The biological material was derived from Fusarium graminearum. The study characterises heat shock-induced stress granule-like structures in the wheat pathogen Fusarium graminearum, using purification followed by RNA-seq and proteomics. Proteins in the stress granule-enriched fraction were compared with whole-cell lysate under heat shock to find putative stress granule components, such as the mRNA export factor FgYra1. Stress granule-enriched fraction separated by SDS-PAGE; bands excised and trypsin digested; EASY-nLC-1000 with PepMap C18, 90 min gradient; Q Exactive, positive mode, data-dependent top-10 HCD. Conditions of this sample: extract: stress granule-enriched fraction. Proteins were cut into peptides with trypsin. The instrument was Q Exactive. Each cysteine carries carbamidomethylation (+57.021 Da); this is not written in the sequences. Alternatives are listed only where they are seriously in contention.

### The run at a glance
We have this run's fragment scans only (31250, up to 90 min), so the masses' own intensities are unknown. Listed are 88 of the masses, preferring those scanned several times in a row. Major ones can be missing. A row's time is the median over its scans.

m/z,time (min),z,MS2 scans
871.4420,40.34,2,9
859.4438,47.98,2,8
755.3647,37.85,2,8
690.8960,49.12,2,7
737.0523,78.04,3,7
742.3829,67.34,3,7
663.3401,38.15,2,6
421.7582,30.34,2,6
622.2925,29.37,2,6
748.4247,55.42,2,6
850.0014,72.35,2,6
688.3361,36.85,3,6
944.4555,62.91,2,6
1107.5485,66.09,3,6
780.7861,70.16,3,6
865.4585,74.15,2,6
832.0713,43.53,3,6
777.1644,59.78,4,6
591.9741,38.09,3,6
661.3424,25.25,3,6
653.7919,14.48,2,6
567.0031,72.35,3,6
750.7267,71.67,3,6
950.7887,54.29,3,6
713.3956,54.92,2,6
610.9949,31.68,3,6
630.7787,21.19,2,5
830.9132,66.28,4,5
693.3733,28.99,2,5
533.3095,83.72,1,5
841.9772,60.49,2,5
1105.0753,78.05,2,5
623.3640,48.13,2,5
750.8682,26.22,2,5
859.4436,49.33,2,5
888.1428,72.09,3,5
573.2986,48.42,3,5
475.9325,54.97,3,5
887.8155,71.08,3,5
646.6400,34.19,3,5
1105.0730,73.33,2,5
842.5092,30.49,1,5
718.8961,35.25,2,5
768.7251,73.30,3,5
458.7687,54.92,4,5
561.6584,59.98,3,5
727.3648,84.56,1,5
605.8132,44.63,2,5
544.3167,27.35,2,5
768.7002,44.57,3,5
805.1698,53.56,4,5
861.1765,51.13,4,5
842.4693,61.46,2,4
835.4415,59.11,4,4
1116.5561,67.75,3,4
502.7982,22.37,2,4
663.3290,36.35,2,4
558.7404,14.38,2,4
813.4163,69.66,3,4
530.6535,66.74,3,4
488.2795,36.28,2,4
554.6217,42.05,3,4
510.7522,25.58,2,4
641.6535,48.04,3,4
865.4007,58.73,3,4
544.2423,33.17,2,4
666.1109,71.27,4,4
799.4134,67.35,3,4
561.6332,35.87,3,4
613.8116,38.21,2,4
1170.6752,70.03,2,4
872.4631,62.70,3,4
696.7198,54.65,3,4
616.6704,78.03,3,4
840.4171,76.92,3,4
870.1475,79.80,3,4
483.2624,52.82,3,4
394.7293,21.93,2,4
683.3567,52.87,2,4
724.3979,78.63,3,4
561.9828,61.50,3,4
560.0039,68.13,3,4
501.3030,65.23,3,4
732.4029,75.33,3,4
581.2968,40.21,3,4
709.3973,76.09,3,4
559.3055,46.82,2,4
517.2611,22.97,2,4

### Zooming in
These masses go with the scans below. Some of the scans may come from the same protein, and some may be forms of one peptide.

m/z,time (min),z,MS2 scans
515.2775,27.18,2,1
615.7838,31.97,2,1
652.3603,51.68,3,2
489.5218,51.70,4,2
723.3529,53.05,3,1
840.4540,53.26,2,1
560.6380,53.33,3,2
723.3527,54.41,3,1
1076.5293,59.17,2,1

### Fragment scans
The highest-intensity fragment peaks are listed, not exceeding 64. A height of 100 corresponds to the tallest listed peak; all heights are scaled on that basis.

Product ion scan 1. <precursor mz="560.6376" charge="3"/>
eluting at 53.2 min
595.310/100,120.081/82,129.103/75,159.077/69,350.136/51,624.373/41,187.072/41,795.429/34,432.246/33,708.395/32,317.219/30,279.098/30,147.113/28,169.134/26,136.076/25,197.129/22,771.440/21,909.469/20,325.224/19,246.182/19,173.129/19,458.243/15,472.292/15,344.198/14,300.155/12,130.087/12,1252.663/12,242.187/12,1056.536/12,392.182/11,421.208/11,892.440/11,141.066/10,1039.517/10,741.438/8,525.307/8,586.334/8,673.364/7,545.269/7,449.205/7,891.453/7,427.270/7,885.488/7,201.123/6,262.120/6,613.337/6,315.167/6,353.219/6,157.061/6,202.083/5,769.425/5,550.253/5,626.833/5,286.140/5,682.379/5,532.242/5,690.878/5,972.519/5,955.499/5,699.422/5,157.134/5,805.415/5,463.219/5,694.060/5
Putative IDs:
* DALKPVFNSLYDAVK | 99%
Annotated peaks:
595.310/100 y5,120.081/82 Imm-F,129.103/75 y1-H2O,159.077/69 a2,350.136/51 int YDA,624.373/41 b6,187.072/41 b2,795.429/34 y7,432.246/33 y4,708.395/32 y6,317.219/30 y3,279.098/30 int YD,147.113/28 y1,169.134/26 int PV-CO,136.076/25 Imm-Y,197.129/22 int PV,771.440/21 b7,909.469/20 y8,325.224/19 int KPV,246.182/19 y2,173.129/19 int SL-CO,458.243/15 int PVFN,472.292/15 int KPVF,344.198/14 int PVF,300.155/12 b3,130.087/12 y1-NH3,1252.663/12 y11,242.187/12 int LK,1056.536/12 y9,392.182/11 int LYD,421.208/11 ?,892.440/11 y8-NH3,141.066/10 ?,1039.517/10 y9-NH3,741.438/8 ?,525.307/8 b5,586.334/8 ?,673.364/7 ?,545.269/7 int PVFNS,449.205/7 int YDAV,891.453/7 y8-H2O,427.270/7 ?,885.488/7 b8,201.123/6 int SL,262.120/6 int FN,613.337/6 ?,315.167/6 int NSL,353.219/6 ?,157.061/6 ?,202.083/5 int NS,769.425/5 ?,550.253/5 ?,626.833/5 y11^2,286.140/5 int DAV,682.379/5 ?,532.242/5 ?,690.878/5 y12^2,972.519/5 b9,955.499/5 b9-NH3,699.422/5 ?,157.134/5 ?,805.415/5 ?,463.219/5 int LYDA,694.060/5 ?

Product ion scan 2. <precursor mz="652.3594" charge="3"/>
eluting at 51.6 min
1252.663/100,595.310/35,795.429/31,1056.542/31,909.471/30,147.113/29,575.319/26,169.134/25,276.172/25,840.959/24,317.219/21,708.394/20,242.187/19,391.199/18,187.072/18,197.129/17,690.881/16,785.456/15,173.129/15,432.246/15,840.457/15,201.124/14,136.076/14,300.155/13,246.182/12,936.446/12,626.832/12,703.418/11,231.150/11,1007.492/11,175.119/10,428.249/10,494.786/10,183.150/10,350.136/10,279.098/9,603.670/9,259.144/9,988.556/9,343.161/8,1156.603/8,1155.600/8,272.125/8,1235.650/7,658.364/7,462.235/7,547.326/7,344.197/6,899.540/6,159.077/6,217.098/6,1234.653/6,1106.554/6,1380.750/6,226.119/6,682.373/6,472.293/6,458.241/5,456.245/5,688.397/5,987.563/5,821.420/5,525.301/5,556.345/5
Compared with scan 1, the neutral mass is about 275.17 Da heavier. Recurring here: that scan's y5, y6, y7, y8, y9, y11, y11^2 and y12^2. Moved by the same mass: scan 1's b2 to 462.235 (b4 here), b3 to 575.319 (b5 here), b6 to 899.540 (b8 here).
Putative IDs:
* FKDALKPVFNSLYDAVK | 99%
Annotated peaks:
1252.663/100 y11,595.310/35 y5,795.429/31 y7,1056.542/31 y9,909.471/30 y8,147.113/29 y1,575.319/26 b5,169.134/25 int PV-CO,276.172/25 b2,840.959/24 y15^2+i,317.219/21 y3,708.394/20 y6,242.187/19 int LK,391.199/18 b3,187.072/18 int DA,197.129/17 int PV,690.881/16 y12^2,785.456/15 ?,173.129/15 int SL-CO,432.246/15 y4,840.457/15 y15^2,201.124/14 int SL,136.076/14 Imm-Y,300.155/13 int DAL,246.182/12 y2,936.446/12 ?,626.832/12 y11^2,703.418/11 b6,231.150/11 ?,1007.492/11 ?,175.119/10 ?,428.249/10 int KDAL,494.786/10 ?,183.150/10 ?,350.136/10 int YDA,279.098/9 int YD,603.670/9 ?,259.144/9 b2-NH3,988.556/9 ?,343.161/8 ?,1156.603/8 y10+i,1155.600/8 y10,272.125/8 ?,1235.650/7 y11-H2O+i,658.364/7 ?,462.235/7 b4,547.326/7 a5,344.197/6 int PVF,899.540/6 b8,159.077/6 int DA-CO,217.098/6 ?,1234.653/6 y11-H2O,1106.554/6 ?,1380.750/6 y12,226.119/6 ?,682.373/6 y12-NH3^2,472.293/6 int KPVF,458.241/5 int PVFN,456.245/5 ?,688.397/5 ?,987.563/5 ?,821.420/5 ?,525.301/5 ?,556.345/5 ?

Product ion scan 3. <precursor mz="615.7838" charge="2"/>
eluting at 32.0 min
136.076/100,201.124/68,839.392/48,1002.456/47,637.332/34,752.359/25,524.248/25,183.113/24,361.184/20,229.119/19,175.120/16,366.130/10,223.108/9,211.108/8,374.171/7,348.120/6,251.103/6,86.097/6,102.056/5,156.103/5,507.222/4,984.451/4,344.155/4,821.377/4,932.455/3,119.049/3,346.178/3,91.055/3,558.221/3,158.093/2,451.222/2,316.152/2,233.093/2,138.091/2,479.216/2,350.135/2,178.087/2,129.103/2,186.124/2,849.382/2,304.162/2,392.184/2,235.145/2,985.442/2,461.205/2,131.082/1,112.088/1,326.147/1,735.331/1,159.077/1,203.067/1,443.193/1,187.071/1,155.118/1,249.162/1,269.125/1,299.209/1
Putative IDs:
* EVYSDLYGER | 99%
Annotated peaks:
136.076/100 Imm-Y,201.124/68 a2,839.392/48 y7,1002.456/47 y8,637.332/34 y5,752.359/25 y6,524.248/25 y4,183.113/24 ?,361.184/20 y3,229.119/19 b2,175.120/16 y1,366.130/10 int YSD,223.108/9 int YS-CO,211.108/8 b2-H2O,374.171/7 b3-H2O,348.120/6 int YSD-H2O,251.103/6 int YS,86.097/6 Imm-L/I,102.056/5 a1,156.103/5 ?,507.222/4 y4-NH3,984.451/4 y8-H2O,344.155/4 y3-NH3,821.377/4 y7-H2O,932.455/3 ?,119.049/3 ?,346.178/3 ?,91.055/3 ?,558.221/3 ?,158.093/2 y1-NH3,451.222/2 a4,316.152/2 int SDL,233.093/2 int YS-H2O,138.091/2 ?,479.216/2 b4,350.135/2 int YGE,178.087/2 ?,129.103/2 ?,186.124/2 ?,849.382/2 ?,304.162/2 y2,392.184/2 b3,235.145/2 ?,985.442/2 ?,461.205/2 b4-H2O,131.082/1 ?,112.088/1 Imm-R-NH3,326.147/1 ?,735.331/1 y6-NH3,159.077/1 int GE-CO,203.067/1 int SD,443.193/1 ?,187.071/1 int GE,155.118/1 ?,249.162/1 ?,269.125/1 ?,299.209/1 ?

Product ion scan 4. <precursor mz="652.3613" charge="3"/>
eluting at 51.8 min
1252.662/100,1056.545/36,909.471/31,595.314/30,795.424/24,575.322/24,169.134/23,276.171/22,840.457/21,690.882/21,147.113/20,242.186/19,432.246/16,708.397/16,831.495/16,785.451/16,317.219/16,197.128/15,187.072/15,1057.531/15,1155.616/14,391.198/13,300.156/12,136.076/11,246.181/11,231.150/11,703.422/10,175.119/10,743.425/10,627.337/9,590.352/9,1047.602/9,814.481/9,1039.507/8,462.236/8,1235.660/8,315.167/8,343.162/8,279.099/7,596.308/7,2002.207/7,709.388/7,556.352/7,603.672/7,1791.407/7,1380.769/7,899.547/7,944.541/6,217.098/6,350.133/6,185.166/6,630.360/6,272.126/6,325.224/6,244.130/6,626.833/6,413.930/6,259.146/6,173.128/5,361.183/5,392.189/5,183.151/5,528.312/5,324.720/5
The same precursor as scan 2 and at about the same time. The peaks in common include that scan's y8, y9, y10, y11, y11^2, y12, y12^2 and y15^2.
Putative IDs:
* FKDALKPVFNSLYDAVK | 99%
Annotated peaks:
1252.662/100 y11,1056.545/36 y9,909.471/31 y8,595.314/30 y5,795.424/24 y7,575.322/24 b5,169.134/23 int PV-CO,276.171/22 b2,840.457/21 y15^2,690.882/21 y12^2,147.113/20 y1,242.186/19 int LK,432.246/16 y4,708.397/16 y6,831.495/16 ?,785.451/16 ?,317.219/16 y3,197.128/15 int PV,187.072/15 int DA,1057.531/15 ?,1155.616/14 y10,391.198/13 b3,300.156/12 int DAL,136.076/11 Imm-Y,246.181/11 y2,231.150/11 ?,703.422/10 b6,175.119/10 ?,743.425/10 ?,627.337/9 ?,590.352/9 ?,1047.602/9 ?,814.481/9 ?,1039.507/8 y9-NH3,462.236/8 b4,1235.660/8 ?,315.167/8 int KDA,343.162/8 ?,279.099/7 int YD,596.308/7 ?,2002.207/7 ?,709.388/7 ?,556.352/7 ?,603.672/7 ?,1791.407/7 ?,1380.769/7 y12,899.547/7 b8,944.541/6 ?,217.098/6 ?,350.133/6 int YDA,185.166/6 ?,630.360/6 ?,272.126/6 ?,325.224/6 int KPV,244.130/6 int KD,626.833/6 y11^2,413.930/6 ?,259.146/6 b2-NH3,173.128/5 ?,361.183/5 ?,392.189/5 ?,183.151/5 ?,528.312/5 ?,324.720/5 ?

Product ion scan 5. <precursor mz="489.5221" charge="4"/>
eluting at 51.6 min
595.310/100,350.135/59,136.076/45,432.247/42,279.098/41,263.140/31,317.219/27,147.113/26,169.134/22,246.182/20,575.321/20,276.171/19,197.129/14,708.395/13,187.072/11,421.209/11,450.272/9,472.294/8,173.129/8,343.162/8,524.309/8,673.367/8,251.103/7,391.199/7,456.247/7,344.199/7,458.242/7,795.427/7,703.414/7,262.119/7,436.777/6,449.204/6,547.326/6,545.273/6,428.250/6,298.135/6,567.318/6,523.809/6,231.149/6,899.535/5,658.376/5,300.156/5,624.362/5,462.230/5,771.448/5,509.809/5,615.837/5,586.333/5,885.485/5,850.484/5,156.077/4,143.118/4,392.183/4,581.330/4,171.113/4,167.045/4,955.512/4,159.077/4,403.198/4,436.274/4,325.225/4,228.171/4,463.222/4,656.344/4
The same neutral mass as scan 4, in a different charge state and at about the same time. Recurring here: that scan's b8, y1, y2, y3, y4, y5, y6 and y7.
Putative IDs:
* FKDALKPVFNSLYDAVK | 99%
Annotated peaks:
595.310/100 y5,350.135/59 int YDA,136.076/45 Imm-Y,432.247/42 y4,279.098/41 int YD,263.140/31 ?,317.219/27 y3,147.113/26 y1,169.134/22 int PV-CO,246.182/20 y2,575.321/20 b5,276.171/19 b2,197.129/14 int PV,708.395/13 y6,187.072/11 int DA,421.209/11 ?,450.272/9 b8^2,472.294/8 int KPVF,173.129/8 ?,343.162/8 ?,524.309/8 ?,673.367/8 ?,251.103/7 int YD-CO,391.199/7 b3,456.247/7 ?,344.199/7 int PVF,458.242/7 int PVFN,795.427/7 y7,703.414/7 b6,262.119/7 int FN,436.777/6 ?,449.204/6 int YDAV,547.326/6 a5,545.273/6 int PVFNS,428.250/6 int KDAL,298.135/6 ?,567.318/6 ?,523.809/6 b9^2,231.149/6 ?,899.535/5 b8,658.376/5 ?,300.156/5 int DAL,624.362/5 ?,462.230/5 ?,771.448/5 ?,509.809/5 ?,615.837/5 b11-NH3^2,586.333/5 ?,885.485/5 ?,850.484/5 ?,156.077/4 ?,143.118/4 int AV-CO,392.183/4 int LYD,581.330/4 ?,171.113/4 int AV,167.045/4 ?,955.512/4 ?,159.077/4 int DA-CO,403.198/4 ?,436.274/4 ?,325.225/4 int KPV,228.171/4 y2-H2O,463.222/4 int LYDA,656.344/4 ?

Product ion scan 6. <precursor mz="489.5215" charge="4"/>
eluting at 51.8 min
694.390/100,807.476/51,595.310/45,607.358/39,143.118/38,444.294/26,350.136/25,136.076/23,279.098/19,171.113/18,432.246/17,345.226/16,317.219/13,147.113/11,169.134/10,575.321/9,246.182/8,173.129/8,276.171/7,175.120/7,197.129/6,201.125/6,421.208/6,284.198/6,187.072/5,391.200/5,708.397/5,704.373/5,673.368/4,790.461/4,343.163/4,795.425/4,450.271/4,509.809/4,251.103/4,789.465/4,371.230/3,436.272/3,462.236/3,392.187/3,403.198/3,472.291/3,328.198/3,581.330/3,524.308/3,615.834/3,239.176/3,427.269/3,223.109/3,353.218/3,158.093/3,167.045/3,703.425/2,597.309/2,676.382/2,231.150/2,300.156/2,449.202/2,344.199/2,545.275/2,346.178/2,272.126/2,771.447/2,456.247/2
Same neutral mass as scan 2, in a different charge state and at about the same time. The peaks in common include that scan's b5, y1, y2, y3, y4, y5, y6 and y7.
Putative IDs:
* FKDALKPVFNSLYDAVK | 99%
Annotated peaks:
694.390/100 ?,807.476/51 ?,595.310/45 y5,607.358/39 ?,143.118/38 ?,444.294/26 ?,350.136/25 int YDA,136.076/23 Imm-Y,279.098/19 ?,171.113/18 ?,432.246/17 y4,345.226/16 ?,317.219/13 y3,147.113/11 y1,169.134/10 ?,575.321/9 b5,246.182/8 y2,173.129/8 ?,276.171/7 b2,175.120/7 ?,197.129/6 ?,201.125/6 ?,421.208/6 ?,284.198/6 ?,187.072/5 ?,391.200/5 b3,708.397/5 y6,704.373/5 ?,673.368/4 ?,790.461/4 ?,343.163/4 ?,795.425/4 y7,450.271/4 b8^2,509.809/4 ?,251.103/4 ?,789.465/4 ?,371.230/3 ?,436.272/3 ?,462.236/3 b4,392.187/3 ?,403.198/3 ?,472.291/3 int KPVF,328.198/3 ?,581.330/3 ?,524.308/3 ?,615.834/3 b11-NH3^2,239.176/3 ?,427.269/3 ?,223.109/3 b4-NH3^2,353.218/3 ?,158.093/3 ?,167.045/3 ?,703.425/2 ?,597.309/2 ?,676.382/2 ?,231.150/2 ?,300.156/2 int DAL,449.202/2 int YDAV,344.199/2 int PVF,545.275/2 int PVFNS,346.178/2 ?,272.126/2 ?,771.447/2 ?,456.247/2 ?

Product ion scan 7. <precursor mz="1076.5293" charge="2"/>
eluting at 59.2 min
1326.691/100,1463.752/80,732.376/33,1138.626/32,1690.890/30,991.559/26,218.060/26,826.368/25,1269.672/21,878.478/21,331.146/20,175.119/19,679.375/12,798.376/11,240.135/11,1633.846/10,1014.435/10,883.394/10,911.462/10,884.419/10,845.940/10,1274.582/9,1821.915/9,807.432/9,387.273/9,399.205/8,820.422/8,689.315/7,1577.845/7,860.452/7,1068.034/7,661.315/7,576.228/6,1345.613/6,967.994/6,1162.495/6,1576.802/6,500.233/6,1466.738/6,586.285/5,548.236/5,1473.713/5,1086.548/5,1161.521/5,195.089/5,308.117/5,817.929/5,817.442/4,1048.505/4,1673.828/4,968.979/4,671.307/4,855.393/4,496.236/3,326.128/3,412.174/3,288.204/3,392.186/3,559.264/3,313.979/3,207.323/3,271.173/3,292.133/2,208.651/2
Putative IDs:
* GCLMGGIHGMFLAQYEVLR | 99%
Annotated peaks:
1326.691/100 y11,1463.752/80 y12,732.376/33 y12^2,1138.626/32 y9,1690.890/30 y15,991.559/26 y8,218.060/26 b2,826.368/25 b8,1269.672/21 y10,878.478/21 y7,331.146/20 b3,175.119/19 y1,679.375/12 y5,798.376/11 a8,240.135/11 ?,1633.846/10 y14,1014.435/10 b10,883.394/10 b9,911.462/10 y16^2,884.419/10 ?,845.940/10 y15^2,1274.582/9 b12,1821.915/9 y16,807.432/9 y6,387.273/9 y3,399.205/8 ?,820.422/8 ?,689.315/7 b7,1577.845/7 ?,860.452/7 y7-H2O,1068.034/7 parent-NH3^2,661.315/7 a7,576.228/6 b6,1345.613/6 b13,967.994/6 y17^2,1162.495/6 ?,1576.802/6 ?,500.233/6 ?,1466.738/6 ?,586.285/5 ?,548.236/5 a6,1473.713/5 ?,1086.548/5 ?,1161.521/5 b11,195.089/5 int HG,308.117/5 ?,817.929/5 ?,817.442/4 y14^2,1048.505/4 ?,1673.828/4 y15-NH3,968.979/4 ?,671.307/4 b7-H2O,855.393/4 a9,496.236/3 ?,326.128/3 int HGM,412.174/3 ?,288.204/3 y2,392.186/3 int YEV,559.264/3 ?,313.979/3 ?,207.323/3 ?,271.173/3 y2-NH3,292.133/2 ?,208.651/2 ?

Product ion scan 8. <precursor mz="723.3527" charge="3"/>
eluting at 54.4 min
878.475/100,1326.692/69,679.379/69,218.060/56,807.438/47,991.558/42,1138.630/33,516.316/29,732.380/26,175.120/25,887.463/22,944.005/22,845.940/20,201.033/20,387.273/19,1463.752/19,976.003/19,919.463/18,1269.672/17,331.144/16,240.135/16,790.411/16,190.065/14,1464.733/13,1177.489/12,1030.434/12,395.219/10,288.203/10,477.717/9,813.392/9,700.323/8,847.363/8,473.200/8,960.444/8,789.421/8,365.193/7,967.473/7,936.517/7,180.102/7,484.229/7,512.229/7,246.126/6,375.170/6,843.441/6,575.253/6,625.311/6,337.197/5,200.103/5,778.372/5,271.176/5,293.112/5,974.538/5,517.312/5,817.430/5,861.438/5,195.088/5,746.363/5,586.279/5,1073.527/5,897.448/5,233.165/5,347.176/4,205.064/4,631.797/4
Relative to scan 7, this peptide measures about 15.99 Da heavier. Recurring here: scan 7's y8, y9, y10, y11, y12, y12^2, y14^2 and y15^2. Moved by the same mass, divided by the ion's charge: that scan's b10 to 1030.434, b11 to 1177.489, y16^2 to 919.463, y17^2 to 976.003.
Putative IDs:
* GCLM[Oxidation]GGIHGMFLAQYEVLR | 99%
Annotated peaks:
878.475/100 y7,1326.692/69 y11,679.379/69 y5,218.060/56 b2,807.438/47 y6,991.558/42 y8,1138.630/33 y9,516.316/29 y4,732.380/26 y12^2,175.120/25 y1,887.463/22 y16-CH4SO^2,944.005/22 y17-CH4SO^2,845.940/20 y15^2,201.033/20 ?,387.273/19 y3,1463.752/19 y12,976.003/19 y17^2,919.463/18 y16^2,1269.672/17 y10,331.144/16 b3,240.135/16 ?,790.411/16 y6-NH3,190.065/14 a2,1464.733/13 ?,1177.489/12 b11,1030.434/12 b10,395.219/10 y6-H2O^2,288.203/10 y2,477.717/9 ?,813.392/9 ?,700.323/8 ?,847.363/8 ?,473.200/8 int HGMF,960.444/8 ?,789.421/8 y6-H2O,365.193/7 int GGIH,967.473/7 ?,936.517/7 ?,180.102/7 ?,484.229/7 ?,512.229/7 ?,246.126/6 ?,375.170/6 int LM[Oxidation]GG,843.441/6 ?,575.253/6 ?,625.311/6 ?,337.197/5 ?,200.103/5 int AQ,778.372/5 b8-CH4SO,271.176/5 y2-NH3,293.112/5 int YE,974.538/5 y8-NH3,517.312/5 ?,817.430/5 y14^2,861.438/5 ?,195.088/5 int HG,746.363/5 ?,586.279/5 ?,1073.527/5 ?,897.448/5 ?,233.165/5 ?,347.176/4 ?,205.064/4 int M[Oxidation]G,631.797/4 ?

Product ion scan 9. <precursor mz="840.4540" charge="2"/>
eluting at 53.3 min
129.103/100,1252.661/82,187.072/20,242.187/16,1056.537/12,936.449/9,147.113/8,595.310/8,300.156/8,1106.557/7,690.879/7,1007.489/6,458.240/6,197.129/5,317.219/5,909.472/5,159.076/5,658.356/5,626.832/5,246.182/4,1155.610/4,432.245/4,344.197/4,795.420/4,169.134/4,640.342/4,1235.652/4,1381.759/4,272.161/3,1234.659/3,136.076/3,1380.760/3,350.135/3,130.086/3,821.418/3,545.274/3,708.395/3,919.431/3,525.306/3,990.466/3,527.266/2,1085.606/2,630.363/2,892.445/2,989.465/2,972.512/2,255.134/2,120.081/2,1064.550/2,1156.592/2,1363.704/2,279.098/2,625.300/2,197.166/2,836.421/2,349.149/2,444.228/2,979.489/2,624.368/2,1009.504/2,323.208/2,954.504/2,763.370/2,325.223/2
The same neutral mass as scan 1, in a different charge state and at about the same time. Recurring here: scan 1's y5, y6, y7, y8, y9, y11, y11^2 and y12^2.
Putative IDs:
* DALKPVFNSLYDAVK | 99%
Annotated peaks:
129.103/100 y1-H2O,1252.661/82 y11,187.072/20 b2,242.187/16 int LK,1056.537/12 y9,936.449/9 ?,147.113/8 y1,595.310/8 y5,300.156/8 b3,1106.557/7 ?,690.879/7 y12^2,1007.489/6 ?,458.240/6 int PVFN,197.129/5 int PV,317.219/5 y3,909.472/5 y8,159.076/5 a2,658.356/5 int PVFNSL,626.832/5 y11^2,246.182/4 y2,1155.610/4 y10,432.245/4 y4,344.197/4 int PVF,795.420/4 y7,169.134/4 int PV-CO,640.342/4 ?,1235.652/4 y11-NH3,1381.759/4 y12+i,272.161/3 a3,1234.659/3 y11-H2O,136.076/3 Imm-Y,1380.760/3 y12,350.135/3 int YDA,130.086/3 y1-NH3,821.418/3 ?,545.274/3 int PVFNS,708.395/3 y6,919.431/3 ?,525.306/3 b5,990.466/3 ?,527.266/2 ?,1085.606/2 b10,630.363/2 ?,892.445/2 y8-NH3,989.465/2 ?,972.512/2 b9,255.134/2 ?,120.081/2 Imm-F,1064.550/2 ?,1156.592/2 ?,1363.704/2 b12,279.098/2 int YD,625.300/2 ?,197.166/2 ?,836.421/2 ?,349.149/2 int FNS,444.228/2 ?,979.489/2 ?,624.368/2 b6,1009.504/2 ?,323.208/2 ?,954.504/2 b9-H2O,763.370/2 ?,325.223/2 int KPV

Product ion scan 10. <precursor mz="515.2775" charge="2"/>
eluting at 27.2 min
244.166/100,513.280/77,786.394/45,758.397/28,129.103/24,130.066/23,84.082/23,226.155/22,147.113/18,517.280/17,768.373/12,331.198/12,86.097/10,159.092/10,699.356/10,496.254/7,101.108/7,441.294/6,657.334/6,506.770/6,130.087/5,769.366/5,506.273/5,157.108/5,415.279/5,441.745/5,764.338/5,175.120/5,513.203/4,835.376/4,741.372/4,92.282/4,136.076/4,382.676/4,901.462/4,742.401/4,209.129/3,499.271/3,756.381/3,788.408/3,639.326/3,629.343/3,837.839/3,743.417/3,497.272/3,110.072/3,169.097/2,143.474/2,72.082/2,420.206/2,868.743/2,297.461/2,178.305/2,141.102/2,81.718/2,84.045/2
Putative IDs:
* RGAIDWSPK | 99%
Annotated peaks:
244.166/100 y2,513.280/77 b5,786.394/45 b7,758.397/28 a7,129.103/24 y1-H2O,130.066/23 ?,84.082/23 Imm-K-NH3,226.155/22 y2-H2O,147.113/18 y1,517.280/17 y4,768.373/12 b7-H2O,331.198/12 y3,86.097/10 Imm-L/I,159.092/10 Imm-W,699.356/10 b6,496.254/7 b5-NH3,101.108/7 Imm-K,441.294/6 ?,657.334/6 ?,506.770/6 parent-NH3^2,130.087/5 y1-NH3,769.366/5 b7-NH3,506.273/5 parent-H2O^2,157.108/5 ?,415.279/5 ?,441.745/5 ?,764.338/5 ?,175.120/5 ?,513.203/4 ?,835.376/4 ?,741.372/4 ?,92.282/4 ?,136.076/4 ?,382.676/4 ?,901.462/4 ?,742.401/4 ?,209.129/3 ?,499.271/3 y4-H2O,756.381/3 ?,788.408/3 ?,639.326/3 ?,629.343/3 ?,837.839/3 ?,743.417/3 ?,497.272/3 ?,110.072/3 ?,169.097/2 ?,143.474/2 ?,72.082/2 ?,420.206/2 ?,868.743/2 ?,297.461/2 ?,178.305/2 ?,141.102/2 ?,81.718/2 ?,84.045/2 ?

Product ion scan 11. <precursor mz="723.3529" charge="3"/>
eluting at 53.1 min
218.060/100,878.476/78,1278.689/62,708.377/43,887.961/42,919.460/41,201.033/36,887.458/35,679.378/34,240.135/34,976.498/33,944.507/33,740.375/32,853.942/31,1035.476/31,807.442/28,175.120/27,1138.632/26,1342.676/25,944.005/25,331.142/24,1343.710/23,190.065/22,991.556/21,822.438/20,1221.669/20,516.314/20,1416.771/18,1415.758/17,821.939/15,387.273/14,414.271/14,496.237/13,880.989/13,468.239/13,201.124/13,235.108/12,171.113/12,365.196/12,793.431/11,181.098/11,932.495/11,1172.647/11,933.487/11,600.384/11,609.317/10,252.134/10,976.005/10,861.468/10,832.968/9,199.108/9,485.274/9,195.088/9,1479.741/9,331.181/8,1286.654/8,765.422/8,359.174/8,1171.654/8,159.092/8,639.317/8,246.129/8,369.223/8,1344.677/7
Same precursor as scan 8. A modification may sit on another residue here, which would move the fragments between the two sites. Shared peaks include scan 8's y4, y5, y6, y7, y8, y9, y16^2 and y17^2.
Putative IDs:
* GCLMGGIHGM[Oxidation]FLAQYEVLR | 99%
Annotated peaks:
218.060/100 b2,878.476/78 y7,1278.689/62 y11-CH4SO,708.377/43 y12-CH4SO^2,887.961/42 y16-CH4SO^2+i,919.460/41 y16^2,201.033/36 ?,887.458/35 y16-CH4SO^2,679.378/34 y5,240.135/34 ?,976.498/33 ?,944.507/33 y17-CH4SO^2+i,740.375/32 y12^2,853.942/31 y15^2,1035.476/31 ?,807.442/28 y6,175.120/27 y1,1138.632/26 y9,1342.676/25 y11,944.005/25 y17-CH4SO^2,331.142/24 b3,1343.710/23 ?,190.065/22 a2,991.556/21 y8,822.438/20 y15-CH4SO^2+i,1221.669/20 y10-CH4SO,516.314/20 y4,1416.771/18 ?,1415.758/17 ?,821.939/15 y15-CH4SO^2,387.273/14 y3,414.271/14 ?,496.237/13 ?,880.989/13 ?,468.239/13 ?,201.124/13 ?,235.108/12 ?,171.113/12 int GI,365.196/12 int GGIH,793.431/11 ?,181.098/11 ?,932.495/11 ?,1172.647/11 ?,933.487/11 ?,600.384/11 ?,609.317/10 ?,252.134/10 ?,976.005/10 y17^2,861.468/10 ?,832.968/9 ?,199.108/9 ?,485.274/9 ?,195.088/9 int HG,1479.741/9 y12,331.181/8 ?,1286.654/8 ?,765.422/8 ?,359.174/8 int LMGG,1171.654/8 ?,159.092/8 ?,639.317/8 ?,246.129/8 ?,369.223/8 ?,1344.677/7 ?

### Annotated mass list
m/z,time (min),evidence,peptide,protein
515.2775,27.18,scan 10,RGAIDWSPK,"Ketol-acid reductoisomerase, mitochondrial (I1S099)"
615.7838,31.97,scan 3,EVYSDLYGER,"Ketol-acid reductoisomerase, mitochondrial (I1S099)"
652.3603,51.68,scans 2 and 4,FKDALKPVFNSLYDAVK,"Ketol-acid reductoisomerase, mitochondrial (I1S099)"
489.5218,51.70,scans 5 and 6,FKDALKPVFNSLYDAVK,"Ketol-acid reductoisomerase, mitochondrial (I1S099)"
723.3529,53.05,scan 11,GCLMGGIHGM[Oxidation]FLAQYEVLR,"Ketol-acid reductoisomerase, mitochondrial (I1S099)"
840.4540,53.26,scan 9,DALKPVFNSLYDAVK,"Ketol-acid reductoisomerase, mitochondrial (I1S099)"
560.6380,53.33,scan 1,DALKPVFNSLYDAVK,"Ketol-acid reductoisomerase, mitochondrial (I1S099)"
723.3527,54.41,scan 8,GCLM[Oxidation]GGIHGMFLAQYEVLR,"Ketol-acid reductoisomerase, mitochondrial (I1S099)"
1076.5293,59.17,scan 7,GCLMGGIHGMFLAQYEVLR,"Ketol-acid reductoisomerase, mitochondrial (I1S099)"

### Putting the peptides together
- Scans 1, 2, 3, 4, 5, 6, 7, 8, 9, 10 and 11: 5 peptides of Ketol-acid reductoisomerase, mitochondrial (FG10118.1, I1S099, Gibberella zeae). These scans cover residues 260-288 and 331-356 of its 405 residues.